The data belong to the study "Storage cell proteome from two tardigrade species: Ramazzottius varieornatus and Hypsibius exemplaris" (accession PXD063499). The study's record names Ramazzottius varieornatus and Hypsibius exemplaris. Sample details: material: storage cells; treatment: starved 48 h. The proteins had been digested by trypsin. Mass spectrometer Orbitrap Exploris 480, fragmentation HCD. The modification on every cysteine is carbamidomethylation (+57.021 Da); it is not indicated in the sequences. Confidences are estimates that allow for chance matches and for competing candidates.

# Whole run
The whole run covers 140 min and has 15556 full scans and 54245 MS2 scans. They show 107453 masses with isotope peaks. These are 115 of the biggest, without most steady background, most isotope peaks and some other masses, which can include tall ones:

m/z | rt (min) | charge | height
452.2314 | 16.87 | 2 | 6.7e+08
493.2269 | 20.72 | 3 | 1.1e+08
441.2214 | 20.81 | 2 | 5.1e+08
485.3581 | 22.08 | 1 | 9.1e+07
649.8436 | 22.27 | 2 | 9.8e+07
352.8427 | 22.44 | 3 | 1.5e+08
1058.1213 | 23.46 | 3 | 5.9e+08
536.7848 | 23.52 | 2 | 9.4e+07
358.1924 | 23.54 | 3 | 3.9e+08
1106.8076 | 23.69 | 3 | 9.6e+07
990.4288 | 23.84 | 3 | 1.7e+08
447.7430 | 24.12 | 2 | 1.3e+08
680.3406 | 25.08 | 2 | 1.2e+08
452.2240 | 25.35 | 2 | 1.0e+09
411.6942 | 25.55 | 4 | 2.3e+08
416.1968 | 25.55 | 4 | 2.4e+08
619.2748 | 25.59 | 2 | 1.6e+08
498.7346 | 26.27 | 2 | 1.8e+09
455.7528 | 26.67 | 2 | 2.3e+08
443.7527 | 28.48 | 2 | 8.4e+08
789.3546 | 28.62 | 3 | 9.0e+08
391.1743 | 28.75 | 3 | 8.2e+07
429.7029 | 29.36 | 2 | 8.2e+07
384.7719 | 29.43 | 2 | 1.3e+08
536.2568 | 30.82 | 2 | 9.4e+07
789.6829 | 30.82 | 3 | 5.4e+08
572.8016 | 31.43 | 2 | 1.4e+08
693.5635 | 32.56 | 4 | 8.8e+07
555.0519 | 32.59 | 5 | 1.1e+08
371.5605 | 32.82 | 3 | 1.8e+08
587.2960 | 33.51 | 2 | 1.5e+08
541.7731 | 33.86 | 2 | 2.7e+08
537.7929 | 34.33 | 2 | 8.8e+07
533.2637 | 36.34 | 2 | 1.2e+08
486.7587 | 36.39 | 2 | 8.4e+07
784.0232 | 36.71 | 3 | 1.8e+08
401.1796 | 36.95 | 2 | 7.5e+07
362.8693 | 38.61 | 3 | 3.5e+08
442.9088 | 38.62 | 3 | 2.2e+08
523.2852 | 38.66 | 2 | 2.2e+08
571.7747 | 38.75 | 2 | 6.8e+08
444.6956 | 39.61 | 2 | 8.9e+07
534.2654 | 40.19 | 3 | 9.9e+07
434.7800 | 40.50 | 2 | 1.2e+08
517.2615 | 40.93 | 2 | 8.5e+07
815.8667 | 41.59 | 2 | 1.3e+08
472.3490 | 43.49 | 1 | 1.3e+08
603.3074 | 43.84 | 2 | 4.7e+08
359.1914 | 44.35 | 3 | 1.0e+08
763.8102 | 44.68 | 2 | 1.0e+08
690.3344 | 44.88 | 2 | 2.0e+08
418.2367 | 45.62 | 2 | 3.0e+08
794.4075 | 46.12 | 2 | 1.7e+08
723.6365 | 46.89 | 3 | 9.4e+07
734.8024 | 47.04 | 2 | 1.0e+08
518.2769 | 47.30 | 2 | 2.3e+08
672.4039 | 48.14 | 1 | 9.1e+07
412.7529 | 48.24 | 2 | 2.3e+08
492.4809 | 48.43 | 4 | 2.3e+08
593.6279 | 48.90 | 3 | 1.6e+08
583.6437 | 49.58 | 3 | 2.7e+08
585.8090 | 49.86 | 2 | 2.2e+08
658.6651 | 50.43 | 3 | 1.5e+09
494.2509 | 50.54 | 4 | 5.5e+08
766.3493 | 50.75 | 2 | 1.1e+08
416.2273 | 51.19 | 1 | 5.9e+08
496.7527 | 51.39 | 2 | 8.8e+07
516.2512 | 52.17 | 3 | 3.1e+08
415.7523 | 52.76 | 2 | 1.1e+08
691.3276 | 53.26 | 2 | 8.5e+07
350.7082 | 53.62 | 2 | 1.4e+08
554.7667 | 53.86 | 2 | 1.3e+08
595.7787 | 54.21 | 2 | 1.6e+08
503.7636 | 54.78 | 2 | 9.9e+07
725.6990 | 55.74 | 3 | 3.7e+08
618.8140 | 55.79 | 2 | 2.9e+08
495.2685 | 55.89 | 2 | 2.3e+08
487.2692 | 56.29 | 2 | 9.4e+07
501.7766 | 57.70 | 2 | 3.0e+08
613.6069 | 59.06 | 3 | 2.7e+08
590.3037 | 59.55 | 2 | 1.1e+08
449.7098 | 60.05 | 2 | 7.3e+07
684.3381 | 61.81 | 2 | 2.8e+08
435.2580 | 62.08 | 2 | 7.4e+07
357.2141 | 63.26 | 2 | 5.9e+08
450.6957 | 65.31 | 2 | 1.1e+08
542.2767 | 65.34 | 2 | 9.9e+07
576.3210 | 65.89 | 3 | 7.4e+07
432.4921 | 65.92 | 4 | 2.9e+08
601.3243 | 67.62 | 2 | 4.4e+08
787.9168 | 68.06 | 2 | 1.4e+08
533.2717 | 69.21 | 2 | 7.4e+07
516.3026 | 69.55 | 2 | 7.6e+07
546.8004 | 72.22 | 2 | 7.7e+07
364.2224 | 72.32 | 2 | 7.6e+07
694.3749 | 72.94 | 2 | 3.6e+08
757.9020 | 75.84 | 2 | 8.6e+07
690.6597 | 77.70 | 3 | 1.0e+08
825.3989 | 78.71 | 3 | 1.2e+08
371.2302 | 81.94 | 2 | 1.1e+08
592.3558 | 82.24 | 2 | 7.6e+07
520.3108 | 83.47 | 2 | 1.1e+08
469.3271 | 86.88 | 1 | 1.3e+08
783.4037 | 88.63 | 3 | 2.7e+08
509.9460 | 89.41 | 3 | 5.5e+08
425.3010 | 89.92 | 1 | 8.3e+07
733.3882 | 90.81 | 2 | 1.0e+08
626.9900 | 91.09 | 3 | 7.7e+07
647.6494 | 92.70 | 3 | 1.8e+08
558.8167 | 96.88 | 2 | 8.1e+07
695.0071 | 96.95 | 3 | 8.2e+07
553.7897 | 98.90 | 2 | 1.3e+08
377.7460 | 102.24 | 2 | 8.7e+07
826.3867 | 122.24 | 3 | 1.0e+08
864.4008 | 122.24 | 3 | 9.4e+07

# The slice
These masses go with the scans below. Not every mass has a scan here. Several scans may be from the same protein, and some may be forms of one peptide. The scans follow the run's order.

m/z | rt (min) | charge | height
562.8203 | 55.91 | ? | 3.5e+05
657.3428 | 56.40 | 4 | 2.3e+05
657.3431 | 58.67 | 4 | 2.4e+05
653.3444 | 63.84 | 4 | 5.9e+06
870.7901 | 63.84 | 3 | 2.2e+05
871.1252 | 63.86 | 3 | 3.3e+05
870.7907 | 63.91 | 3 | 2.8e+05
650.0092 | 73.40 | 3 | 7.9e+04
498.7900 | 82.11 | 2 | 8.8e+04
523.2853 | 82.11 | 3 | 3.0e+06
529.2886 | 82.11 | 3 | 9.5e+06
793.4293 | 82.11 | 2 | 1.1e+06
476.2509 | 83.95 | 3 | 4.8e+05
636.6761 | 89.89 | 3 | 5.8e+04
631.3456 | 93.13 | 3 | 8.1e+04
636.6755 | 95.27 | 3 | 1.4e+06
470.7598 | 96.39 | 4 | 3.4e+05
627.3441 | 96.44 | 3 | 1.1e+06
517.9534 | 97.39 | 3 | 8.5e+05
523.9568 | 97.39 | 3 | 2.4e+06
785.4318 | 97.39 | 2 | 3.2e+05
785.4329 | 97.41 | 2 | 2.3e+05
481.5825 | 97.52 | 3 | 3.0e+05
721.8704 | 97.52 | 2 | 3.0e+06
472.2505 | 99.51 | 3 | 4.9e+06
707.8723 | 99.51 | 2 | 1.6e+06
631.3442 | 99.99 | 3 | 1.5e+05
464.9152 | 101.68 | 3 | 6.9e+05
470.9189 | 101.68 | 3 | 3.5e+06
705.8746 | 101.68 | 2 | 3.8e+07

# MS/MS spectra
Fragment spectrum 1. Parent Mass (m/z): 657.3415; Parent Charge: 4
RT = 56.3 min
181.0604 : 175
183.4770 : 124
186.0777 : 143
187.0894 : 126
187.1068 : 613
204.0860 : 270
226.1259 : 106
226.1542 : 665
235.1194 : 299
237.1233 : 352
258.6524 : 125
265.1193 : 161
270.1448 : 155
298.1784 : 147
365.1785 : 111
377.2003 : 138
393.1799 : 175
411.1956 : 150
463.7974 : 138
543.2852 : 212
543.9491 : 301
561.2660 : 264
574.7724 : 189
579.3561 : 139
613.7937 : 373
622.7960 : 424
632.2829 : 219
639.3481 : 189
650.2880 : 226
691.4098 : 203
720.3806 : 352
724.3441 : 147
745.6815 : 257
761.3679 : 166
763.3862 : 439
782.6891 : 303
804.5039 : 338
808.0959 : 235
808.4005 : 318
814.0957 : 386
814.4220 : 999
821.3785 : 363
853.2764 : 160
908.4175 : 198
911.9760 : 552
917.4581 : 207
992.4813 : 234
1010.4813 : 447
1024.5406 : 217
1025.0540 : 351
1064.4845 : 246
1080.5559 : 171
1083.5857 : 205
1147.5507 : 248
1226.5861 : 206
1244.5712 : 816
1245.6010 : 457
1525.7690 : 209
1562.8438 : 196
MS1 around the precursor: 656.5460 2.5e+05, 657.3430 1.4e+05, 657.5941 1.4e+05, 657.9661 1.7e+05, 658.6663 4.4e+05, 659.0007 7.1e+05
Fragment ions: 187.1068 -> b2, 270.1448 -> b3-H2O, 298.1784 -> internal-PVT, 377.2003 -> y3, 393.1799 -> internal-TYQ, 561.2660 -> b5-H2O, 613.7937 -> y10-H2O^2+, 622.7960 -> y10^2+, 763.3862 -> y13^2+, 814.0957 -> y21^3+, 911.9760 -> y16^2+, 992.4813 -> y8-H2O, 1010.4813 -> y8, 1024.5406 -> b19^2+, 1083.5857 -> b10-H2O, 1147.5507 -> y9, 1226.5861 -> y10-H2O, 1244.5712 -> y10, 1525.7690 -> y13
Interpretation: SVTYQPKPVTPALPHTTTQW[+15.9949]TEK (confidence 0.35); another sequence or form (confidence 0.65)
Protein: Vitellogenin (RvY_01073-1, A0A1D1UL42), if the peptide is right

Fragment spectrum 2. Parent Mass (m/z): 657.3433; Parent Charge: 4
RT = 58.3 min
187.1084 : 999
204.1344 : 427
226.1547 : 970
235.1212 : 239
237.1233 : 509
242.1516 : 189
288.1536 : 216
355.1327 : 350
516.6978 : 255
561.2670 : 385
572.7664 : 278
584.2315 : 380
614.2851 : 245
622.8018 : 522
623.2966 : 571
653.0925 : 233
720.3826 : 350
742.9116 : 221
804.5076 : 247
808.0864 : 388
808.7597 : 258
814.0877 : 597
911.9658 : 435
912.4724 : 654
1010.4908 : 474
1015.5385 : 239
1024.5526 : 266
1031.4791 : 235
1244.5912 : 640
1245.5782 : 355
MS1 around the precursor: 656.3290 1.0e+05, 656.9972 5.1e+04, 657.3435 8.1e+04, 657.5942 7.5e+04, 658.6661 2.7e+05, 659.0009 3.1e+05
Fragment ions: 187.1084 -> b2, 226.1547 -> internal-PK, 235.1212 -> internal-PH, 288.1536 -> b3, 561.2670 -> b5-H2O, 614.2851 -> y10-NH3^2+, 622.8018 -> y10^2+, 653.0925 -> precursor-NH3^4+, 814.0877 -> y21^3+, 911.9658 -> y16^2+, 912.4724 -> y16^2+ isotope, 1010.4908 -> y8, 1015.5385 -> b19-H2O^2+, 1024.5526 -> b19^2+, 1244.5912 -> y10
Interpretation: SVTYQPKPVTPALPHTTTQW[+15.9949]TEK (confidence 0.35); another sequence or form (confidence 0.65)
Protein: Vitellogenin (RvY_01073-1, A0A1D1UL42), if the peptide is right

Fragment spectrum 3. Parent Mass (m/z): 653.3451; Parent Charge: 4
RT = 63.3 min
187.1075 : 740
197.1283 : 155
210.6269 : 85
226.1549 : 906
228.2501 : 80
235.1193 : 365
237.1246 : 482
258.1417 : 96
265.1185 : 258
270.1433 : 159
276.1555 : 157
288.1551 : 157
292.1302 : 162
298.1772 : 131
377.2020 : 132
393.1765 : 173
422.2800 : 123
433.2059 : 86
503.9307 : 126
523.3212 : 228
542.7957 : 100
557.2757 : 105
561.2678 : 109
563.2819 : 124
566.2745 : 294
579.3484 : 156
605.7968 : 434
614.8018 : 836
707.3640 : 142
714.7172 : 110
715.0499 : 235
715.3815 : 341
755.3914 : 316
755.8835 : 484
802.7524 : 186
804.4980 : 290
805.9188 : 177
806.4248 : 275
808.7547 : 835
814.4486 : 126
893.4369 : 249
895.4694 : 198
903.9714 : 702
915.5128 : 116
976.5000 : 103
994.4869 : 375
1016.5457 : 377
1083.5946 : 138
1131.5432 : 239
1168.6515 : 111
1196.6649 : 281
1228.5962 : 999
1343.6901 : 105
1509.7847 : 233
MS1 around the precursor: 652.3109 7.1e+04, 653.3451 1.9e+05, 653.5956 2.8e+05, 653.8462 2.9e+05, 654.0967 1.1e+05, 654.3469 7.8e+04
Fragment ions: 187.1075 -> b2, 197.1283 -> internal-PV, 226.1549 -> internal-PK, 235.1193 -> internal-PH, 237.1246 -> internal-TY-CO, 258.1417 -> y2-H2O, 265.1185 -> internal-TY, 270.1433 -> b3-H2O, 276.1555 -> y2, 288.1551 -> b3, 292.1302 -> internal-YQ, 298.1772 -> internal-PVT, 377.2020 -> y3, 393.1765 -> internal-TYQ, 433.2059 -> b4-H2O, 503.9307 -> y13^3+, 523.3212 -> internal-PKPVT, 557.2757 -> y9-H2O^2+, 561.2678 -> b5-H2O, 563.2819 -> y4, 566.2745 -> y9^2+, 579.3484 -> internal-PVTPAL, 605.7968 -> y10-H2O^2+, 614.8018 -> y10^2+, 755.3914 -> y13^2+, 805.9188 -> y14^2+, 806.4248 -> y14^2+ isotope, 808.7547 -> y21^3+, 893.4369 -> y7, 903.9714 -> y16^2+, 994.4869 -> y8, 1016.5457 -> y18^2+, 1131.5432 -> y9, 1228.5962 -> y10
Interpretation: SVTYQPKPVTPALPHTTTQWTEK (confidence 0.99)
Protein: Vitellogenin (RvY_01073-1, A0A1D1UL42)

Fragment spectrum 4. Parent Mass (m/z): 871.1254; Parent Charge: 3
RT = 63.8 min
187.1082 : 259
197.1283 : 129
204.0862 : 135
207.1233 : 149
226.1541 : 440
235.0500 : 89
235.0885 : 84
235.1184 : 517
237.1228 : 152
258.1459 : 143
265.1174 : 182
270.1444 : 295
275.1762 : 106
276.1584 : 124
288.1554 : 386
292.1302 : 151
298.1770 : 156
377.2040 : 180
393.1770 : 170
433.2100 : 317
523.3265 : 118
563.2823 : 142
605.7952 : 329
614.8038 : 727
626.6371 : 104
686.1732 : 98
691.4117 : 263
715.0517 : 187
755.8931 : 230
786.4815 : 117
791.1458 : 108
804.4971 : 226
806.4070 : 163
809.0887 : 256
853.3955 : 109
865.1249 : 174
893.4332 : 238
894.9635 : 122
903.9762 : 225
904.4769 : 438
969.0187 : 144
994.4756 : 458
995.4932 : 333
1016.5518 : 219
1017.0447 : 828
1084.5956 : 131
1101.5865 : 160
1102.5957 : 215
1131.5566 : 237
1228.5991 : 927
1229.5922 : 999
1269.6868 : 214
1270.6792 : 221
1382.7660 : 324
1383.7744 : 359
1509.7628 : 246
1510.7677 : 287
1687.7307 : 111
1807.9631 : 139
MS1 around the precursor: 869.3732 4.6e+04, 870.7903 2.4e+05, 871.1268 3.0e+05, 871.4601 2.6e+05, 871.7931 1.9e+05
Fragment ions: 187.1082 -> b2, 197.1283 -> internal-PV, 207.1233 -> internal-PH-CO, 226.1541 -> internal-PK, 235.1184 -> internal-PH, 237.1228 -> internal-TY-CO, 258.1459 -> y2-H2O, 265.1174 -> internal-TY, 270.1444 -> b3-H2O, 276.1584 -> y2, 288.1554 -> b3, 292.1302 -> internal-YQ, 298.1770 -> internal-PVT, 377.2040 -> y3, 393.1770 -> internal-TYQ, 433.2100 -> b4-H2O, 523.3265 -> internal-PKPVT, 563.2823 -> y4, 605.7952 -> y10-H2O^2+, 614.8038 -> y10^2+, 865.1249 -> precursor-NH3^3+, 893.4332 -> y7, 894.9635 -> y16-H2O^2+, 903.9762 -> y16^2+, 904.4769 -> y16^2+ isotope, 994.4756 -> y8, 1016.5518 -> y18^2+, 1017.0447 -> y18^2+ isotope, 1101.5865 -> b10, 1102.5957 -> b10 isotope, 1131.5566 -> y9, 1228.5991 -> y10, 1229.5922 -> y10 isotope, 1269.6868 -> b12, 1270.6792 -> b12 isotope, 1382.7660 -> b13, 1383.7744 -> b13 isotope, 1509.7628 -> y13, 1510.7677 -> y13 isotope
Interpretation: SVTYQPKPVTPALPHTTTQWTEK selected as M+1 (confidence 0.99)
Protein: Vitellogenin (RvY_01073-1, A0A1D1UL42)

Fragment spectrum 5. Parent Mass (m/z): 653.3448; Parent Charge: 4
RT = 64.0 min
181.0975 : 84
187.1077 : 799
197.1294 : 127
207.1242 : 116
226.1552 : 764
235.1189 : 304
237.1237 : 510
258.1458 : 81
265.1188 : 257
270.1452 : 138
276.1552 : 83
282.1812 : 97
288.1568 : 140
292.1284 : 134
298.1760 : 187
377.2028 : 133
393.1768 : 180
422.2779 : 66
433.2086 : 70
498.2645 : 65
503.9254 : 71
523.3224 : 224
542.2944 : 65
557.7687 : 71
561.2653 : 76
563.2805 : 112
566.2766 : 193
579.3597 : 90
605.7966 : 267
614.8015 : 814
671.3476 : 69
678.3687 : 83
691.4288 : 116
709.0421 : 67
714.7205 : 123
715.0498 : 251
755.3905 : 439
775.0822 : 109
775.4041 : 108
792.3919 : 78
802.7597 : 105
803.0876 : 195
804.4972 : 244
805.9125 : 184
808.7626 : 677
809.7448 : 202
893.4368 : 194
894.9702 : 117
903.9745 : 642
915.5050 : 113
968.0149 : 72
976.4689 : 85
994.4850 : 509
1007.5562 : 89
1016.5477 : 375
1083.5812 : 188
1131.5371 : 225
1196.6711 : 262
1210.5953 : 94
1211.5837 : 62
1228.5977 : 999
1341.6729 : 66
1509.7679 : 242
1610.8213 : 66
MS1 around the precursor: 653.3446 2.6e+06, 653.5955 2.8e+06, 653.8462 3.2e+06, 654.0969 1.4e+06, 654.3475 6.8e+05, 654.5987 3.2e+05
The same precursor as scan 3. Recurring here: that scan's y10, y10^2+, y13^2+, y13^3+, y14^2+, y16^2+, y18^2+ and y21^3+.
Fragment ions: 187.1077 -> b2, 197.1294 -> internal-PV, 207.1242 -> internal-PH-CO, 226.1552 -> internal-PK, 235.1189 -> internal-PH, 237.1237 -> internal-TY-CO, 258.1458 -> y2-H2O, 265.1188 -> internal-TY, 270.1452 -> b3-H2O, 276.1552 -> y2, 282.1812 -> internal-PAL, 288.1568 -> b3, 292.1284 -> internal-YQ, 298.1760 -> internal-PVT, 377.2028 -> y3, 393.1768 -> internal-TYQ, 422.2779 -> internal-PKPV, 433.2086 -> b4-H2O, 503.9254 -> y13^3+, 523.3224 -> internal-PKPVT, 542.2944 -> b10-H2O^2+, 557.7687 -> y9-NH3^2+, 561.2653 -> b5-H2O, 563.2805 -> y4, 566.2766 -> y9^2+, 605.7966 -> y10-H2O^2+, 614.8015 -> y10^2+, 671.3476 -> y11^2+, 755.3905 -> y13^2+, 775.0822 -> y20^3+, 792.3919 -> y6, 805.9125 -> y14^2+, 808.7626 -> y21^3+, 893.4368 -> y7, 894.9702 -> y16-H2O^2+, 903.9745 -> y16^2+, 968.0149 -> y17^2+, 976.4689 -> y8-H2O, 994.4850 -> y8, 1016.5477 -> y18^2+, 1083.5812 -> b10-H2O, 1131.5371 -> y9, 1210.5953 -> y10-H2O, 1211.5837 -> y10-NH3, 1228.5977 -> y10, 1341.6729 -> y11, 1509.7679 -> y13, 1610.8213 -> y14
Interpretation: SVTYQPKPVTPALPHTTTQWTEK (confidence 0.99)
Protein: Vitellogenin (RvY_01073-1, A0A1D1UL42)

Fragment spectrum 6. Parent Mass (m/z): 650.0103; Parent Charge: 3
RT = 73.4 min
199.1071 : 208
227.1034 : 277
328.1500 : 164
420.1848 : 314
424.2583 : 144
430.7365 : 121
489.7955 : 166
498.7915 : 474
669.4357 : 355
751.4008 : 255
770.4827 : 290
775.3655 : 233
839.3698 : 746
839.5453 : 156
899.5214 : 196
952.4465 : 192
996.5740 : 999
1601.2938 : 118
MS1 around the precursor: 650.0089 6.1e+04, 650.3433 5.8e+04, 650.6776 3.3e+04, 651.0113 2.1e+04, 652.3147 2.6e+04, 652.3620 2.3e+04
Fragment ions: 199.1071 -> internal-TP, 227.1034 -> internal-PE, 328.1500 -> internal-PET, 420.1848 -> b7^2+, 424.2583 -> internal-PVNL, 498.7915 -> y9^2+, 669.4357 -> y6, 770.4827 -> y7, 775.3655 -> b7-CH4SO, 839.3698 -> b7, 899.5214 -> y8, 952.4465 -> b8, 996.5740 -> y9
Interpretation: M[+15.9949]SKLTM[+15.9949]DLPETPVNLVK (confidence 0.90)
Protein: Vitellogenin (RvY_01073-1, A0A1D1UL42)

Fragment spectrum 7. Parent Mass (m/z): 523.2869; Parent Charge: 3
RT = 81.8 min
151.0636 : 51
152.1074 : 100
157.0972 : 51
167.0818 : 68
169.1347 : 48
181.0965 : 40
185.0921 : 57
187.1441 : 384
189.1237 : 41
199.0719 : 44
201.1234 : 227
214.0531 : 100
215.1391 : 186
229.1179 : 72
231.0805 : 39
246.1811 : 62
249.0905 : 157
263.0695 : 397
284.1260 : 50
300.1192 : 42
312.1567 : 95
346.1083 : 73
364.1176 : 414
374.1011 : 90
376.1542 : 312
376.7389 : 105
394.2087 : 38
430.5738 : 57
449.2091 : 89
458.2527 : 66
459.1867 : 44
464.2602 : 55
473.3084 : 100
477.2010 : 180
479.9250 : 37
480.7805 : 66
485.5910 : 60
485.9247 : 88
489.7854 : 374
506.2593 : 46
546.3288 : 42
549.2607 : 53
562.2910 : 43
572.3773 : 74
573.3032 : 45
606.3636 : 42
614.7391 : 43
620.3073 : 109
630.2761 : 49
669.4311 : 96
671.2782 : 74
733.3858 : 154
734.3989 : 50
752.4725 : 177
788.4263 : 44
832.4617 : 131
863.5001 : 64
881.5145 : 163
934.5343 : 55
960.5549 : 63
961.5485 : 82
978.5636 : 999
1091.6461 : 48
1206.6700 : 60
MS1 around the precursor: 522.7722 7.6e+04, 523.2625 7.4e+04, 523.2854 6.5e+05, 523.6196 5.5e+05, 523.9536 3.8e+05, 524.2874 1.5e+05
Fragment ions: 181.0965 -> internal-T[-18.0106]P, 187.1441 -> a2, 201.1234 -> internal-DL-CO, 215.1391 -> b2, 229.1179 -> internal-DL, 231.0805 -> internal-TM[+15.9949]-H2O, 246.1811 -> y2, 249.0905 -> internal-TM[+15.9949], 263.0695 -> internal-M[+15.9949]D, 346.1083 -> internal-TM[+15.9949]D-H2O, 364.1176 -> internal-TM[+15.9949]D, 376.1542 -> internal-M[+15.9949]DL, 376.7389 -> y7^2+, 394.2087 -> internal-T[-18.0106]PVN, 449.2091 -> a4, 459.1867 -> b4-H2O, 473.3084 -> y4, 477.2010 -> b4, 480.7805 -> y9-H2O^2+, 485.5910 -> y13^3+, 485.9247 -> y13^3+ isotope, 489.7854 -> y9^2+, 506.2593 -> internal-PET[-18.0106]PV, 546.3288 -> y10^2+, 572.3773 -> y5, 620.3073 -> internal-PET[-18.0106]PVN, 669.4311 -> y6, 752.4725 -> y7, 863.5001 -> y8-H2O, 881.5145 -> y8, 960.5549 -> y9-H2O, 978.5636 -> y9, 1091.6461 -> y10, 1206.6700 -> y11
Interpretation: LTM[+15.9949]DLPET[-18.0106]PVNLVK (confidence 0.90)
Protein: Vitellogenin (RvY_01073-1, A0A1D1UL42)

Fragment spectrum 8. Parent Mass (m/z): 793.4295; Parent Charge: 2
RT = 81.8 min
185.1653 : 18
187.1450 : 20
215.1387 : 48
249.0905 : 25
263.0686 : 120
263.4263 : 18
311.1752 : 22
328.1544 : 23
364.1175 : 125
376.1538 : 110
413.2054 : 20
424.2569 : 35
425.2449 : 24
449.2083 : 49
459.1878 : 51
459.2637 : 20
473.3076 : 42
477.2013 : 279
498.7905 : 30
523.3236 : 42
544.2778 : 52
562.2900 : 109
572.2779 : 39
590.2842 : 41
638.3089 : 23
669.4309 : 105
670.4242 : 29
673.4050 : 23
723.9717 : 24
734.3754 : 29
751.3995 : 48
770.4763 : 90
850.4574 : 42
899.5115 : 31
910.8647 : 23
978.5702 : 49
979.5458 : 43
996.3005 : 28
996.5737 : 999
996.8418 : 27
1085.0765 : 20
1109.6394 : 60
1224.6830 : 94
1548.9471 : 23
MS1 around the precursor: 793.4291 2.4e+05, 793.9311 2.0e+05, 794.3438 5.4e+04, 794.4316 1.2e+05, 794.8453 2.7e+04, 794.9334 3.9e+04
Compared with scan 7, the neutral mass is about 18.01 Da heavier. Recurring here: that scan's b2, b4, y4 and y6. Moved by the same mass, divided by the ion's charge: that scan's y7 to 770.4763, y8 to 899.5115, y9 to 996.5737, y9^2+ to 498.7905, y11 to 1224.6830.
Fragment ions: 187.1450 -> a2, 215.1387 -> b2, 249.0905 -> internal-TM[+15.9949], 263.0686 -> internal-M[+15.9949]D, 364.1175 -> internal-TM[+15.9949]D, 376.1538 -> internal-M[+15.9949]DL, 413.2054 -> b4-CH4SO, 424.2569 -> internal-PVNL, 449.2083 -> a4, 459.1878 -> b4-H2O, 473.3076 -> y4, 477.2013 -> b4, 498.7905 -> y9^2+, 523.3236 -> internal-PVNLV, 562.2900 -> a5, 572.2779 -> b5-H2O, 590.2842 -> b5, 669.4309 -> y6, 770.4763 -> y7, 899.5115 -> y8, 979.5458 -> y9-NH3, 996.5737 -> y9, 1224.6830 -> y11
Interpretation: LTM[+15.9949]DLPETPVNLVK (confidence 0.99)
Protein: Vitellogenin (RvY_01073-1, A0A1D1UL42)

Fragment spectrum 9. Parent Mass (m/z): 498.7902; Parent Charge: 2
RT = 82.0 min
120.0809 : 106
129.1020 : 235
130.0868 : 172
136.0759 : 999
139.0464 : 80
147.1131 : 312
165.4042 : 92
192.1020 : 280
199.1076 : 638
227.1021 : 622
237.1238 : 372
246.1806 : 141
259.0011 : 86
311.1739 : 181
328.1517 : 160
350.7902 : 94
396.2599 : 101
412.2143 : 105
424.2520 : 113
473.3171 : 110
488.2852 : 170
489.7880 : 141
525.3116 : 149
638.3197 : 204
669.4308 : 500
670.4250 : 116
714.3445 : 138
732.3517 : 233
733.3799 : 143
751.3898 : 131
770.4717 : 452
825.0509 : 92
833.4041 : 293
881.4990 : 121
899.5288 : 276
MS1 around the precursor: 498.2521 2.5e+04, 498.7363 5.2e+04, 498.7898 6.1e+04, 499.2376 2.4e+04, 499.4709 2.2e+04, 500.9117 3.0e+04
Against scan 8, the neutral mass is about 589.28 Da lighter. The two peak together, so the shorter may have broken off the longer in the ion source. The peaks in common include that scan's y4, y6, y7 and y8.
Fragment ions: 129.1020 -> y1-H2O, 130.0868 -> y1-NH3, 147.1131 -> y1, 199.1076 -> a2, 227.1021 -> b2, 246.1806 -> y2, 311.1739 -> internal-PVN, 328.1517 -> b3, 473.3171 -> y4, 489.7880 -> precursor-H2O^2+, 638.3197 -> b6, 669.4308 -> y6, 733.3799 -> b7-H2O, 751.3898 -> b7, 770.4717 -> y7, 881.4990 -> y8-H2O, 899.5288 -> y8
Interpretation: PETPVNLVK (confidence 0.99)
Protein: Vitellogenin (RvY_01073-1, A0A1D1UL42)

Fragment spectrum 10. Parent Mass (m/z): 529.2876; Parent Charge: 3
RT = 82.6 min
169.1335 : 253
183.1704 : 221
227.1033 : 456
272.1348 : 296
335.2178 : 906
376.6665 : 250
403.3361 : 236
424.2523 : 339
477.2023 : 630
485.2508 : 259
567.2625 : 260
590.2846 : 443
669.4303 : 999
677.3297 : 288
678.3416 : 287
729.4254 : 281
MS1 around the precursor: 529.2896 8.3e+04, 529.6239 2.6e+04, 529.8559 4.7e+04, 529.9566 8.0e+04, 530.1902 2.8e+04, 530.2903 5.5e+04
Same neutral mass as scan 8, at another charge. The peaks in common include scan 8's b4, b5 and y6.
Fragment ions: 227.1033 -> internal-PE, 335.2178 -> y6^2+, 424.2523 -> internal-PVNL, 477.2023 -> b4, 590.2846 -> b5, 669.4303 -> y6
Interpretation: LTM[+15.9949]DLPETPVNLVK (confidence 0.60); another sequence or form (confidence 0.40)
Protein: Vitellogenin (RvY_01073-1, A0A1D1UL42), if the peptide is right

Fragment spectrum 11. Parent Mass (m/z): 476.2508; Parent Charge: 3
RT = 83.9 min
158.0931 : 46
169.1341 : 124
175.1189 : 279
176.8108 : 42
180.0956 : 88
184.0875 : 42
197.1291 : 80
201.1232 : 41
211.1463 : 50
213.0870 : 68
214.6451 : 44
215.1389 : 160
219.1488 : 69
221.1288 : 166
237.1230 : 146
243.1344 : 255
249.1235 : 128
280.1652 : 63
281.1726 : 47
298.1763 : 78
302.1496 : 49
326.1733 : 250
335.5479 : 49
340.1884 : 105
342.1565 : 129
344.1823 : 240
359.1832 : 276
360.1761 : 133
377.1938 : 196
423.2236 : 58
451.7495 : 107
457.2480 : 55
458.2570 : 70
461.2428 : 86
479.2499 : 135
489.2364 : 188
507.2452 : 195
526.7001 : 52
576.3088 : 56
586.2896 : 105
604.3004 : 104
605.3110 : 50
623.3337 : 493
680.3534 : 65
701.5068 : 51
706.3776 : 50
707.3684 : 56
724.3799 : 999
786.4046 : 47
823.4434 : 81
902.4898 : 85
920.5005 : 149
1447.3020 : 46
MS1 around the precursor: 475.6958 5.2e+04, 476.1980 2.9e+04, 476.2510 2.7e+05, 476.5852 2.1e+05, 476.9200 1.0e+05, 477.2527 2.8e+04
Fragment ions: 158.0931 -> y1-NH3, 169.1341 -> internal-PV-CO, 175.1189 -> y1, 197.1291 -> internal-PV, 201.1232 -> internal-VT, 215.1389 -> a2, 221.1288 -> internal-TF-CO, 243.1344 -> b2, 249.1235 -> internal-TF, 280.1652 -> internal-PVT-H2O, 298.1763 -> internal-PVT, 302.1496 -> internal-VW[+15.9949], 326.1733 -> b3-H2O, 344.1823 -> b3, 359.1832 -> y2-H2O, 377.1938 -> y2, 451.7495 -> y7-H2O^2+, 461.2428 -> internal-TYPV, 479.2499 -> a4, 489.2364 -> b4-H2O, 507.2452 -> b4, 586.2896 -> b5-H2O, 604.3004 -> b5, 623.3337 -> y4, 724.3799 -> y5, 786.4046 -> b7-H2O, 823.4434 -> y6, 902.4898 -> y7-H2O, 920.5005 -> y7
Interpretation: IETYPVTFVW[+15.9949]R (confidence 0.90)
Protein: Vitellogenin (RvY_01073-1, A0A1D1UL42)

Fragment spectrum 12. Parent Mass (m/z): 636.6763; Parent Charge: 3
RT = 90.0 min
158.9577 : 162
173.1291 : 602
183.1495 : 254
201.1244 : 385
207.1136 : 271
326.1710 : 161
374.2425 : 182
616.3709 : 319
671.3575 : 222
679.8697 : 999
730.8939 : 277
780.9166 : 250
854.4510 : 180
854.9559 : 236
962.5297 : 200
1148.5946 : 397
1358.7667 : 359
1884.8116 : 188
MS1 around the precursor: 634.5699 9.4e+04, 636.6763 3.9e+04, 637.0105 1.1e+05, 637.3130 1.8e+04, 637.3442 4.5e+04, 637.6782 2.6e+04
Fragment ions: 173.1291 -> a2, 201.1244 -> b2, 326.1710 -> internal-PID, 374.2425 -> y3, 616.3709 -> y5, 671.3575 -> y11-NH3^2+, 679.8697 -> y11^2+, 780.9166 -> y13^2+, 854.4510 -> y14^2+, 854.9559 -> y14^2+ isotope, 962.5297 -> y7, 1148.5946 -> y9
Interpretation: LSFTTPIDAKW[+31.9898]ELNIK (confidence 0.40); another sequence or form (confidence 0.60)
Protein: Vitellogenin (RvY_01073-1, A0A1D1UL42), if the peptide is right

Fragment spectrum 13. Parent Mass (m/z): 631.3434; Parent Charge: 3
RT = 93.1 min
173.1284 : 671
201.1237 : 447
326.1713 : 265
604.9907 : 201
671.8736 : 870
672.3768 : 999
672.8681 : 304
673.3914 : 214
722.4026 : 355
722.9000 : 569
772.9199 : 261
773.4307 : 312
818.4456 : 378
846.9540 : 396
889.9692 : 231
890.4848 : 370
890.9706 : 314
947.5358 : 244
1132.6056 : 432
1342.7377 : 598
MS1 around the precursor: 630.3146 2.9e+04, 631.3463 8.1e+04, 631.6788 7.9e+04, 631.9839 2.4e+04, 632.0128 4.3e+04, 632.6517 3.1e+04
Fragment ions: 173.1284 -> a2, 201.1237 -> b2, 326.1713 -> internal-PID, 671.8736 -> y11^2+, 672.3768 -> y11^2+ isotope, 722.4026 -> y12^2+, 722.9000 -> y12^2+ isotope, 772.9199 -> y13^2+, 818.4456 -> y6, 889.9692 -> y15^2+, 1132.6056 -> y9, 1342.7377 -> y11
Interpretation: LSFTTPIDAKW[+15.9949]ELNIK (confidence 0.35); another sequence or form (confidence 0.65)
Protein: Vitellogenin (RvY_01073-1, A0A1D1UL42), if the peptide is right

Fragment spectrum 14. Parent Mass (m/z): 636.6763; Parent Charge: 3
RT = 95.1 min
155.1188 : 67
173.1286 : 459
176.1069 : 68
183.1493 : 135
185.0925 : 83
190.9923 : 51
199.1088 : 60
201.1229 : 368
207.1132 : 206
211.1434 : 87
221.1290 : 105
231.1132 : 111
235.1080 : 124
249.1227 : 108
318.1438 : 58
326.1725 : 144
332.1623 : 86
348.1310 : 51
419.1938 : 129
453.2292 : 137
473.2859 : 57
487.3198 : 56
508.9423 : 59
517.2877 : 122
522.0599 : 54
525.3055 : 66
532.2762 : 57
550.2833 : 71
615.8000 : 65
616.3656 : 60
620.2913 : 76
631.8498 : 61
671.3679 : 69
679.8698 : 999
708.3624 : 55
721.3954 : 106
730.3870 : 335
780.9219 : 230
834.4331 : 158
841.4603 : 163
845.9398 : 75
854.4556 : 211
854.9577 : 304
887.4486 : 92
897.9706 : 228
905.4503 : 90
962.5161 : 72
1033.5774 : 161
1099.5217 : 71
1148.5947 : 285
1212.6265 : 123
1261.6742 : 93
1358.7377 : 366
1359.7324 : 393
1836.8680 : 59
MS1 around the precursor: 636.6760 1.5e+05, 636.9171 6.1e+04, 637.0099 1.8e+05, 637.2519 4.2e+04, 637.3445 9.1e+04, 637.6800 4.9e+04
Fragment ions: 173.1286 -> a2, 183.1493 -> internal-PI-CO, 199.1088 -> internal-TP, 201.1229 -> b2, 207.1132 -> internal-SF-CO, 211.1434 -> internal-PI, 221.1290 -> internal-FT-CO, 231.1132 -> internal-FT-H2O, 235.1080 -> internal-SF, 249.1227 -> internal-FT, 326.1725 -> internal-PID, 487.3198 -> y4, 517.2877 -> y8^2+, 525.3055 -> internal-PIDAK, 532.2762 -> b5-H2O, 550.2833 -> b5, 616.3656 -> y5, 671.3679 -> y11-NH3^2+, 679.8698 -> y11^2+, 721.3954 -> y12-H2O^2+, 730.3870 -> y12^2+, 780.9219 -> y13^2+, 834.4331 -> y6, 845.9398 -> y14-NH3^2+, 854.4556 -> y14^2+, 854.9577 -> y14^2+ isotope, 897.9706 -> y15^2+, 962.5161 -> y7, 1033.5774 -> y8, 1148.5947 -> y9, 1261.6742 -> y10, 1358.7377 -> y11, 1359.7324 -> y11 isotope
Interpretation: LSFTTPIDAKW[+31.9898]ELNIK (confidence 0.90)
Protein: Vitellogenin (RvY_01073-1, A0A1D1UL42)

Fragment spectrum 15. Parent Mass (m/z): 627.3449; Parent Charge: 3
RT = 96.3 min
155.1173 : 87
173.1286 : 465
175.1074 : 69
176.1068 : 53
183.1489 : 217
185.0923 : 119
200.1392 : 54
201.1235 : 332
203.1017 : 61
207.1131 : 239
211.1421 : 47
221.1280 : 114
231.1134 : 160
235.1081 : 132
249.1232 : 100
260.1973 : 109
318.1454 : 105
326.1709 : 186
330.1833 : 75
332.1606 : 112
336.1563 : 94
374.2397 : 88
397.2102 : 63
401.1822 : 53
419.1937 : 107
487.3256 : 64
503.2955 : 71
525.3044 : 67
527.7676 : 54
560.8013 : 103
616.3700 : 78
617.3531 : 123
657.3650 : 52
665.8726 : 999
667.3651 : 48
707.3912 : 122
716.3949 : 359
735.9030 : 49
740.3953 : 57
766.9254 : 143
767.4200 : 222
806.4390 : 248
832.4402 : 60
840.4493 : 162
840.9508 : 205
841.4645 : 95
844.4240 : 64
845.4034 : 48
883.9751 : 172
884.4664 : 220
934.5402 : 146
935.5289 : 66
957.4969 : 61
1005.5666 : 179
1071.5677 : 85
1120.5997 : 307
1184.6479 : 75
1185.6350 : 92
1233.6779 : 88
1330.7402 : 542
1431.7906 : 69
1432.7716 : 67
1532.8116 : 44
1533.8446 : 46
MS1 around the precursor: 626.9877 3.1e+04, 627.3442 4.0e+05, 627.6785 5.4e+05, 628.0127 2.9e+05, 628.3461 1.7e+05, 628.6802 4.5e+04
Compared with scan 14, this peptide measures about 27.99 Da lighter. The peaks in common include that scan's b2, y4 and y5. Moved by the same mass, divided by the ion's charge: that scan's y6 to 806.4390, y7 to 934.5402, y8 to 1005.5666, y8^2+ to 503.2955, y9 to 1120.5997.
Fragment ions: 173.1286 -> a2, 175.1074 -> internal-TT-CO, 183.1489 -> internal-PI-CO, 185.0923 -> internal-TT-H2O, 200.1392 -> internal-AK, 201.1235 -> b2, 203.1017 -> internal-TT, 207.1131 -> internal-SF-CO, 211.1421 -> internal-PI, 221.1280 -> internal-FT-CO, 231.1134 -> internal-FT-H2O, 235.1081 -> internal-SF, 249.1232 -> internal-FT, 260.1973 -> y2, 318.1454 -> internal-SFT-H2O, 326.1709 -> internal-PID, 330.1833 -> b3-H2O, 336.1563 -> internal-SFT, 374.2397 -> y3, 397.2102 -> internal-PIDA, 487.3256 -> y4, 503.2955 -> y8^2+, 525.3044 -> internal-PIDAK, 560.8013 -> y9^2+, 616.3700 -> y5, 617.3531 -> y10^2+, 657.3650 -> y11-NH3^2+, 665.8726 -> y11^2+, 707.3912 -> y12-H2O^2+, 716.3949 -> y12^2+, 766.9254 -> y13^2+, 767.4200 -> y13^2+ isotope, 806.4390 -> y6, 840.4493 -> y14^2+, 840.9508 -> y14^2+ isotope, 883.9751 -> y15^2+, 934.5402 -> y7, 1005.5666 -> y8, 1120.5997 -> y9, 1233.6779 -> y10, 1330.7402 -> y11, 1431.7906 -> y12, 1532.8116 -> y13
Interpretation: LSFTTPIDAKW[+3.9949]ELNIK (confidence 0.90)
Protein: Vitellogenin (RvY_01073-1, A0A1D1UL42)

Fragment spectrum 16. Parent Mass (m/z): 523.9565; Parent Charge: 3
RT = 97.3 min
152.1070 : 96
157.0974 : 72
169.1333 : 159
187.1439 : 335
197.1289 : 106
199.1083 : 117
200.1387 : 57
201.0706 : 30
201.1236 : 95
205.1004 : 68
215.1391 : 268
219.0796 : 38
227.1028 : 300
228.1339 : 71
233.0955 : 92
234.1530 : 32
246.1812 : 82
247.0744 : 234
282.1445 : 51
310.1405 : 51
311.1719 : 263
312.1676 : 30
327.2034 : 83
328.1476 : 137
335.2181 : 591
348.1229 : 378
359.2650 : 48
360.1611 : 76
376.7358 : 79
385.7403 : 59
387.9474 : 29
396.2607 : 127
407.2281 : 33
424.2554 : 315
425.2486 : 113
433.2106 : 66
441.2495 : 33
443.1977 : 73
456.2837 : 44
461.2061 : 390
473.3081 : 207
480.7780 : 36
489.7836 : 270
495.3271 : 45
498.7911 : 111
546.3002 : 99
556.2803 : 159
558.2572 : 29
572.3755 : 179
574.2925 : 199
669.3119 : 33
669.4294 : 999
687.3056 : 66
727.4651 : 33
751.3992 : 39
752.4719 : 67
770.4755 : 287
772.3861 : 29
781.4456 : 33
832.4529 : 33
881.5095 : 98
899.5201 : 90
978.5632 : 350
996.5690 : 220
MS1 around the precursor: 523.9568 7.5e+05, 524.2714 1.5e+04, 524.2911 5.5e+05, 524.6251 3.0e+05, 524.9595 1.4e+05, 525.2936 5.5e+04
Compared with scan 8, this peptide measures about 16.00 Da lighter. Shared peaks include that scan's b2, y4, y6, y7, y8, y9 and y9^2+. Shifted by that mass: scan 8's b4 to 461.2061, b5 to 574.2925.
Fragment ions: 187.1439 -> a2, 197.1289 -> b2-H2O, 199.1083 -> internal-TP, 200.1387 -> internal-NL-CO, 205.1004 -> internal-TM-CO, 215.1391 -> b2, 219.0796 -> internal-MD-CO, 227.1028 -> internal-PE, 228.1339 -> internal-NL, 233.0955 -> internal-TM, 246.1812 -> y2, 247.0744 -> internal-MD, 310.1405 -> internal-PET-H2O, 311.1719 -> internal-PVN, 327.2034 -> internal-VNL, 328.1476 -> internal-PET, 335.2181 -> y6^2+, 348.1229 -> internal-TMD, 359.2650 -> y3, 360.1611 -> internal-MDL, 376.7358 -> y7-H2O^2+, 385.7403 -> y7^2+, 424.2554 -> internal-PVNL, 433.2106 -> a4, 443.1977 -> b4-H2O, 456.2837 -> y4-NH3, 461.2061 -> b4, 473.3081 -> y4, 489.7836 -> y9-H2O^2+, 498.7911 -> y9^2+, 556.2803 -> b5-H2O, 572.3755 -> y5, 574.2925 -> b5, 669.4294 -> y6, 752.4719 -> y7-H2O, 770.4755 -> y7, 881.5095 -> y8-H2O, 899.5201 -> y8, 978.5632 -> y9-H2O, 996.5690 -> y9
Interpretation: LTMDLPETPVNLVK (confidence 0.99)
Protein: Vitellogenin (RvY_01073-1, A0A1D1UL42)

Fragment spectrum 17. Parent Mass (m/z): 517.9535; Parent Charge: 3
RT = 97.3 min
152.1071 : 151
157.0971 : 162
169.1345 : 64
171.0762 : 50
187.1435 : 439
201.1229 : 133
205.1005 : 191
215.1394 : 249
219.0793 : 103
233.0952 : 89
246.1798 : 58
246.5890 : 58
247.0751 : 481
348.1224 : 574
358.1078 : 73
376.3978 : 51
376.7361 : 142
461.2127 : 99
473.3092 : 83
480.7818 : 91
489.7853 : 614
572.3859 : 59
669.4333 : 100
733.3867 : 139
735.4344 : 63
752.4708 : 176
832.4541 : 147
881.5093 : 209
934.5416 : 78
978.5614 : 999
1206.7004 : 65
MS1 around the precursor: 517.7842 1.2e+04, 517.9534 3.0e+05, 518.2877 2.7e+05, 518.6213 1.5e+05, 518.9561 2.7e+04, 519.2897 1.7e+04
Against scan 7, this peptide measures about 16.00 Da lighter. The peaks in common include scan 7's y4, y5, y6, y7, y7^2+, y8, y9 and y9^2+. Moved by the same mass: scan 7's b4 to 461.2127.
Fragment ions: 187.1435 -> a2, 205.1005 -> internal-TM-CO, 215.1394 -> b2, 219.0793 -> internal-MD-CO, 233.0952 -> internal-TM, 246.1798 -> y2, 247.0751 -> internal-MD, 348.1224 -> internal-TMD, 376.7361 -> y7^2+, 461.2127 -> b4, 473.3092 -> y4, 480.7818 -> y9-H2O^2+, 489.7853 -> y9^2+, 572.3859 -> y5, 669.4333 -> y6, 735.4344 -> y7-NH3, 752.4708 -> y7, 881.5093 -> y8, 978.5614 -> y9
Interpretation: LTMDLPET[-18.0106]PVNLVK (confidence 0.90)
Protein: Vitellogenin (RvY_01073-1, A0A1D1UL42)

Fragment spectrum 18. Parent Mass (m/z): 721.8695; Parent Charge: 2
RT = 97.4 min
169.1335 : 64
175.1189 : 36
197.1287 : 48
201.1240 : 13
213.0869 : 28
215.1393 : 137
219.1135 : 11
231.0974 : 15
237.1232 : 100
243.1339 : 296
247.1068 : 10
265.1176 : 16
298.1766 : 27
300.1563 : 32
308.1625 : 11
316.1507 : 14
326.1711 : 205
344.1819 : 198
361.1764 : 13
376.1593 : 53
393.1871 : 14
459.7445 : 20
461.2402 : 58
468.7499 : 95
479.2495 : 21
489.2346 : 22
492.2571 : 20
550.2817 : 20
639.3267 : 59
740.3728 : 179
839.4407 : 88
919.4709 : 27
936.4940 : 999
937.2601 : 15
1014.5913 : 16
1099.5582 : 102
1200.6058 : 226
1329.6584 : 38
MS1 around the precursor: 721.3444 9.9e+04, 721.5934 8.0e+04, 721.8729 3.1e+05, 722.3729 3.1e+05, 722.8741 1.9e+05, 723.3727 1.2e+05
Relative to scan 11, this peptide measures about 15.99 Da heavier. Recurring here: that scan's b2, b3 and y1. Moved by the same mass: scan 11's y2 to 393.1871, y4 to 639.3267, y5 to 740.3728, y6 to 839.4407, y7 to 936.4940.
Fragment ions: 169.1335 -> internal-PV-CO, 175.1189 -> y1, 197.1287 -> internal-PV, 201.1240 -> internal-VT, 213.0869 -> internal-ET-H2O, 215.1393 -> a2, 231.0974 -> internal-ET, 237.1232 -> internal-TY-CO, 243.1339 -> b2, 247.1068 -> internal-TY-H2O, 265.1176 -> internal-TY, 298.1766 -> internal-PVT, 326.1711 -> b3-H2O, 344.1819 -> b3, 376.1593 -> y2-NH3, 393.1871 -> y2, 459.7445 -> y7-H2O^2+, 461.2402 -> internal-TYPV, 468.7499 -> y7^2+, 489.2346 -> b4-H2O, 492.2571 -> y3, 550.2817 -> y8^2+, 639.3267 -> y4, 740.3728 -> y5, 839.4407 -> y6, 919.4709 -> y7-NH3, 936.4940 -> y7, 1099.5582 -> y8, 1200.6058 -> y9, 1329.6584 -> y10
Interpretation: IETYPVTFVW[+31.9898]R (confidence 0.90)
Protein: Vitellogenin (RvY_01073-1, A0A1D1UL42)

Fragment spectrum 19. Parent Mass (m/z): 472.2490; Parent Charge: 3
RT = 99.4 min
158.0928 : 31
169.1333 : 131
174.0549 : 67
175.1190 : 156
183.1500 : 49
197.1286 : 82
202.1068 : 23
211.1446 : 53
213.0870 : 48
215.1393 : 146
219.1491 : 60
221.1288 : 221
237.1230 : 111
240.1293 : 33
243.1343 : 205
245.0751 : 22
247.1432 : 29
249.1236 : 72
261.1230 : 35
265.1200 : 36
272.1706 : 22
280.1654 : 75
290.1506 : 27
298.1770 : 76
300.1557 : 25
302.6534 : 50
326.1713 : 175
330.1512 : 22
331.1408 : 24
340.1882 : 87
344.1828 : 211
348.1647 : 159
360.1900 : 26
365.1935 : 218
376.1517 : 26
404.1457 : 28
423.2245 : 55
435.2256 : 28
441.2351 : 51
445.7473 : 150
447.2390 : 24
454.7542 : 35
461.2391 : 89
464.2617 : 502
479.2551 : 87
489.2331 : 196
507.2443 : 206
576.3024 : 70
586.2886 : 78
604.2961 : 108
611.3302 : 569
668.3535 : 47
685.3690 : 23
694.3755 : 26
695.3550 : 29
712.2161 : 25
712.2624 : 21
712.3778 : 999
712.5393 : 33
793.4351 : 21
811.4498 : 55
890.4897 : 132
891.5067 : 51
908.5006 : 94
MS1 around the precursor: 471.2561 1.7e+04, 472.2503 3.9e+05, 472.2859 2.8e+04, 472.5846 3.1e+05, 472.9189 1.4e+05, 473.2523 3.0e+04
Compared with scan 11, the neutral mass is about 12.01 Da lighter. Recurring here: scan 11's b2, b3, b4, b5 and y1. Moved by the same mass: scan 11's y2 to 365.1935, y4 to 611.3302, y5 to 712.3778, y6 to 811.4498, y7 to 908.5006.
Fragment ions: 158.0928 -> y1-NH3, 169.1333 -> internal-PV-CO, 175.1190 -> y1, 197.1286 -> internal-PV, 215.1393 -> a2, 219.1491 -> internal-FV-CO, 221.1288 -> internal-TF-CO, 237.1230 -> internal-TY-CO, 243.1343 -> b2, 247.1432 -> internal-FV, 249.1236 -> internal-TF, 261.1230 -> internal-YP, 265.1200 -> internal-TY, 280.1654 -> internal-PVT-H2O, 290.1506 -> internal-VW[+3.9949], 298.1770 -> internal-PVT, 326.1713 -> b3-H2O, 344.1828 -> b3, 348.1647 -> y2-NH3, 360.1900 -> internal-YPV, 365.1935 -> y2, 445.7473 -> y7-H2O^2+, 447.2390 -> y3-NH3, 454.7542 -> y7^2+, 461.2391 -> internal-TYPV, 464.2617 -> y3, 489.2331 -> b4-H2O, 507.2443 -> b4, 576.3024 -> a5, 586.2886 -> b5-H2O, 604.2961 -> b5, 611.3302 -> y4, 695.3550 -> y5-NH3, 712.3778 -> y5, 793.4351 -> y6-H2O, 811.4498 -> y6, 890.4897 -> y7-H2O, 908.5006 -> y7
Interpretation: IETYPVTFVW[+3.9949]R (confidence 0.90)
Protein: Vitellogenin (RvY_01073-1, A0A1D1UL42)

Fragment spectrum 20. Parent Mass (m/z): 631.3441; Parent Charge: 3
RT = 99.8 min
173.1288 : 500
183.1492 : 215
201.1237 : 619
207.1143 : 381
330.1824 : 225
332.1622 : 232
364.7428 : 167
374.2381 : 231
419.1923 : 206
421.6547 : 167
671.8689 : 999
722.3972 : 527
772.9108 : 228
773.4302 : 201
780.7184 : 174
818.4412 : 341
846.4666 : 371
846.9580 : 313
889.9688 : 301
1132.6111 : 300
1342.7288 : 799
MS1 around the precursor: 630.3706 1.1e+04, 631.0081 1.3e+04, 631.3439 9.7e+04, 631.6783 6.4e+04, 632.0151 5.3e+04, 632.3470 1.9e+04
Compared with scan 15, the neutral mass is about 12.00 Da heavier. Shared peaks include that scan's b2 and y3. Moved by the same mass, divided by the ion's charge: that scan's y6 to 818.4412, y9 to 1132.6111, y11 to 1342.7288, y11^2+ to 671.8689, y12^2+ to 722.3972.
Fragment ions: 173.1288 -> a2, 201.1237 -> b2, 330.1824 -> b3-H2O, 374.2381 -> y3, 671.8689 -> y11^2+, 722.3972 -> y12^2+, 772.9108 -> y13^2+, 818.4412 -> y6, 846.4666 -> y14^2+, 889.9688 -> y15^2+, 1132.6111 -> y9, 1342.7288 -> y11
Interpretation: LSFTTPIDAKW[+15.9949]ELNIK (confidence 0.70); another sequence or form (confidence 0.30)
Protein: Vitellogenin (RvY_01073-1, A0A1D1UL42), if the peptide is right

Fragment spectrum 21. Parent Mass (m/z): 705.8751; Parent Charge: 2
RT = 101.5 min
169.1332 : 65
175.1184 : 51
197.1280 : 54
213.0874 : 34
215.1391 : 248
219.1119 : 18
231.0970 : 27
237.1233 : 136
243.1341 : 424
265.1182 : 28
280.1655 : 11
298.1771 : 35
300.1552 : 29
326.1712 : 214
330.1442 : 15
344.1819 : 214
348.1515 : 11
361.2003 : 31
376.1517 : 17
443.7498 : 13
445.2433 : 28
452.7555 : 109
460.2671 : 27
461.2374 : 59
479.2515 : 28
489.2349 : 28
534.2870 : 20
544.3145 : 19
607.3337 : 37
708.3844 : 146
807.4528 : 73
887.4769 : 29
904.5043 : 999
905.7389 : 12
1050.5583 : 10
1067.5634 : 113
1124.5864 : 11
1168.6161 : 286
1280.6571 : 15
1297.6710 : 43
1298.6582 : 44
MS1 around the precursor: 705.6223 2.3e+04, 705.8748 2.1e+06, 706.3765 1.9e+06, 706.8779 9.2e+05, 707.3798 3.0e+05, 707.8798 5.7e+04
Relative to scan 19, this peptide measures about 3.99 Da lighter. Recurring here: that scan's b2, b3 and y1. Shifted by that mass: that scan's y2 to 361.2003, y3 to 460.2671, y4 to 607.3337, y5 to 708.3844, y6 to 807.4528.
Fragment ions: 169.1332 -> internal-PV-CO, 175.1184 -> y1, 197.1280 -> internal-PV, 213.0874 -> internal-ET-H2O, 215.1391 -> a2, 231.0970 -> internal-ET, 237.1233 -> internal-TY-CO, 243.1341 -> b2, 265.1182 -> internal-TY, 280.1655 -> internal-PVT-H2O, 298.1771 -> internal-PVT, 326.1712 -> b3-H2O, 344.1819 -> b3, 361.2003 -> y2, 443.7498 -> y7-H2O^2+, 445.2433 -> internal-PVTF, 452.7555 -> y7^2+, 460.2671 -> y3, 461.2374 -> internal-TYPV, 489.2349 -> b4-H2O, 534.2870 -> y8^2+, 544.3145 -> internal-PVTFV, 607.3337 -> y4, 708.3844 -> y5, 807.4528 -> y6, 887.4769 -> y7-NH3, 904.5043 -> y7, 1050.5583 -> b9, 1067.5634 -> y8, 1168.6161 -> y9
Interpretation: IETYPVTFVWR (confidence 0.99)
Protein: Vitellogenin (RvY_01073-1, A0A1D1UL42)

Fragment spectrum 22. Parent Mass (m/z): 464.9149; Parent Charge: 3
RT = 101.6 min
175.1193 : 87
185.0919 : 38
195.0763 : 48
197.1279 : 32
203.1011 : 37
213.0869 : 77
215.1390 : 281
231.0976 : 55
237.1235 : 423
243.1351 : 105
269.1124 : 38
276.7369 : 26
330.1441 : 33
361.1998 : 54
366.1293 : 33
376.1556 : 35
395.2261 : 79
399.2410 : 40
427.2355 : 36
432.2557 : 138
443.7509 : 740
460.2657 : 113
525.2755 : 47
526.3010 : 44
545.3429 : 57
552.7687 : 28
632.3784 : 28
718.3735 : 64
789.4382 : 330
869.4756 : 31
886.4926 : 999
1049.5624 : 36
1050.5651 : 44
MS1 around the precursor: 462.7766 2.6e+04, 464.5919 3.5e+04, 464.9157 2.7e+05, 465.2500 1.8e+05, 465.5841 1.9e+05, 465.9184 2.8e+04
Compared with scan 21, this peptide measures about 18.01 Da lighter. Shared peaks include scan 21's b2, y1, y2 and y3. Shifted by that mass, divided by the ion's charge: scan 21's y6 to 789.4382, y7 to 886.4926, y7^2+ to 443.7509, y8 to 1049.5624, y8^2+ to 525.2755.
Fragment ions: 175.1193 -> y1, 197.1279 -> internal-PV, 203.1011 -> internal-ET-CO, 213.0869 -> internal-ET-H2O, 215.1390 -> a2, 231.0976 -> internal-ET, 243.1351 -> b2, 361.1998 -> y2, 395.2261 -> y6^2+, 427.2355 -> internal-PVT[-18.0106]F, 443.7509 -> y7^2+, 460.2657 -> y3, 525.2755 -> y8^2+, 526.3010 -> internal-PVT[-18.0106]FV, 789.4382 -> y6, 869.4756 -> y7-NH3, 886.4926 -> y7, 1049.5624 -> y8, 1050.5651 -> y8 isotope
Interpretation: IETYPVT[-18.0106]FVWR (confidence 0.85); another sequence or form (confidence 0.15)
Protein: Vitellogenin (RvY_01073-1, A0A1D1UL42)

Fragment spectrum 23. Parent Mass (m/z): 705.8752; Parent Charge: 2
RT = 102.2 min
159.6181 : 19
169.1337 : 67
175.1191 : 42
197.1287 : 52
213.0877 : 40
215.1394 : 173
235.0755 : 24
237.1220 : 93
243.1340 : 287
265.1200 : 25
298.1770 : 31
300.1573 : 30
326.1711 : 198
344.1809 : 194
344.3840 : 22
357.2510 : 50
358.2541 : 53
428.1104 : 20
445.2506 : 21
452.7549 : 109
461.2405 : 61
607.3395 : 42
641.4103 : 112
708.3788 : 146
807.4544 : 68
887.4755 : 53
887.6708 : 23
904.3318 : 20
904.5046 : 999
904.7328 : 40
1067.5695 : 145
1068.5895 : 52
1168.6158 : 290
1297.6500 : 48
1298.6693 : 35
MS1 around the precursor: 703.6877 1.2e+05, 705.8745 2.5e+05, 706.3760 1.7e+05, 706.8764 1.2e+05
The same precursor as scan 21. Recurring here: that scan's y1, y4, y5, y6, y7, y7^2+, y8 and y9.
Fragment ions: 169.1337 -> internal-PV-CO, 175.1191 -> y1, 197.1287 -> internal-PV, 215.1394 -> a2, 237.1220 -> internal-TY-CO, 243.1340 -> b2, 265.1200 -> internal-TY, 298.1770 -> internal-PVT, 326.1711 -> b3-H2O, 344.1809 -> b3, 452.7549 -> y7^2+, 461.2405 -> internal-TYPV, 607.3395 -> y4, 708.3788 -> y5, 807.4544 -> y6, 887.4755 -> y7-NH3, 904.5046 -> y7, 1067.5695 -> y8, 1168.6158 -> y9, 1297.6500 -> y10
Interpretation: IETYPVTFVWR (confidence 0.99)
Protein: Vitellogenin (RvY_01073-1, A0A1D1UL42)

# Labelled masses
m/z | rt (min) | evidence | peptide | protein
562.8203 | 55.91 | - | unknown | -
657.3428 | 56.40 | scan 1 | SVTYQPKPVTPALPHTTTQW[+15.9949]TEK (only a guess) | Vitellogenin (A0A1D1UL42), if the peptide is right
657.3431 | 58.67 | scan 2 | SVTYQPKPVTPALPHTTTQW[+15.9949]TEK (only a guess) | Vitellogenin (A0A1D1UL42), if the peptide is right
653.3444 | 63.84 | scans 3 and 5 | SVTYQPKPVTPALPHTTTQWTEK | Vitellogenin (A0A1D1UL42)
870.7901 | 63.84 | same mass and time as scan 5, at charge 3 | SVTYQPKPVTPALPHTTTQWTEK | Vitellogenin (A0A1D1UL42)
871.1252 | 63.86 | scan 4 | SVTYQPKPVTPALPHTTTQWTEK selected as M+1 | Vitellogenin (A0A1D1UL42)
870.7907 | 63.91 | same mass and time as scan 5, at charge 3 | SVTYQPKPVTPALPHTTTQWTEK | Vitellogenin (A0A1D1UL42)
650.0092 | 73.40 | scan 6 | M[+15.9949]SKLTM[+15.9949]DLPETPVNLVK | Vitellogenin (A0A1D1UL42)
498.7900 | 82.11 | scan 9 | PETPVNLVK | Vitellogenin (A0A1D1UL42)
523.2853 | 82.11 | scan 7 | LTM[+15.9949]DLPET[-18.0106]PVNLVK | Vitellogenin (A0A1D1UL42)
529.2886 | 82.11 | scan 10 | LTM[+15.9949]DLPETPVNLVK (uncertain) | Vitellogenin (A0A1D1UL42), if the peptide is right
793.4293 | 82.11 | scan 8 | LTM[+15.9949]DLPETPVNLVK | Vitellogenin (A0A1D1UL42)
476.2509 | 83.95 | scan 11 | IETYPVTFVW[+15.9949]R | Vitellogenin (A0A1D1UL42)
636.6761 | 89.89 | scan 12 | LSFTTPIDAKW[+31.9898]ELNIK (only a guess) | Vitellogenin (A0A1D1UL42), if the peptide is right
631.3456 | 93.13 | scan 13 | LSFTTPIDAKW[+15.9949]ELNIK (only a guess) | Vitellogenin (A0A1D1UL42), if the peptide is right
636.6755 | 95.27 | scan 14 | LSFTTPIDAKW[+31.9898]ELNIK | Vitellogenin (A0A1D1UL42)
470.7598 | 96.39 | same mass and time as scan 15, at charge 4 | LSFTTPIDAKW[+3.9949]ELNIK | Vitellogenin (A0A1D1UL42)
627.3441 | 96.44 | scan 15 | LSFTTPIDAKW[+3.9949]ELNIK | Vitellogenin (A0A1D1UL42)
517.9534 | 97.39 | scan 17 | LTMDLPET[-18.0106]PVNLVK | Vitellogenin (A0A1D1UL42)
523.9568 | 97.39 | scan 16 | LTMDLPETPVNLVK | Vitellogenin (A0A1D1UL42)
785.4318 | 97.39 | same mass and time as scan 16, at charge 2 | LTMDLPETPVNLVK | Vitellogenin (A0A1D1UL42)
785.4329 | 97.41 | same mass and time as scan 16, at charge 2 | LTMDLPETPVNLVK | Vitellogenin (A0A1D1UL42)
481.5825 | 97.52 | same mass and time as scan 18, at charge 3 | IETYPVTFVW[+31.9898]R | Vitellogenin (A0A1D1UL42)
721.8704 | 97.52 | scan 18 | IETYPVTFVW[+31.9898]R | Vitellogenin (A0A1D1UL42)
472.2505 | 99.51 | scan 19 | IETYPVTFVW[+3.9949]R | Vitellogenin (A0A1D1UL42)
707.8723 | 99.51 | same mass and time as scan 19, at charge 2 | IETYPVTFVW[+3.9949]R | Vitellogenin (A0A1D1UL42)
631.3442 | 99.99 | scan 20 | LSFTTPIDAKW[+15.9949]ELNIK (uncertain) | Vitellogenin (A0A1D1UL42), if the peptide is right
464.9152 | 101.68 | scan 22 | IETYPVT[-18.0106]FVWR | Vitellogenin (A0A1D1UL42)
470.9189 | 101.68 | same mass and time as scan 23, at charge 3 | IETYPVTFVWR | Vitellogenin (A0A1D1UL42)
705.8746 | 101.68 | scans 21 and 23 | IETYPVTFVWR | Vitellogenin (A0A1D1UL42)

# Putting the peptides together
- Scans 3, 4, 5, 6, 7, 8, 9, 11, 14, 15, 16, 17, 18, 19, 21, 22 and 23: 6 peptides of Vitellogenin (RvY_01073-1, A0A1D1UL42). These scans cover residues 1043-1058, 1061-1088 and 1093-1115 of its 1785 residues. Scans 1, 2, 10, 12, 13 and 20 may belong here too.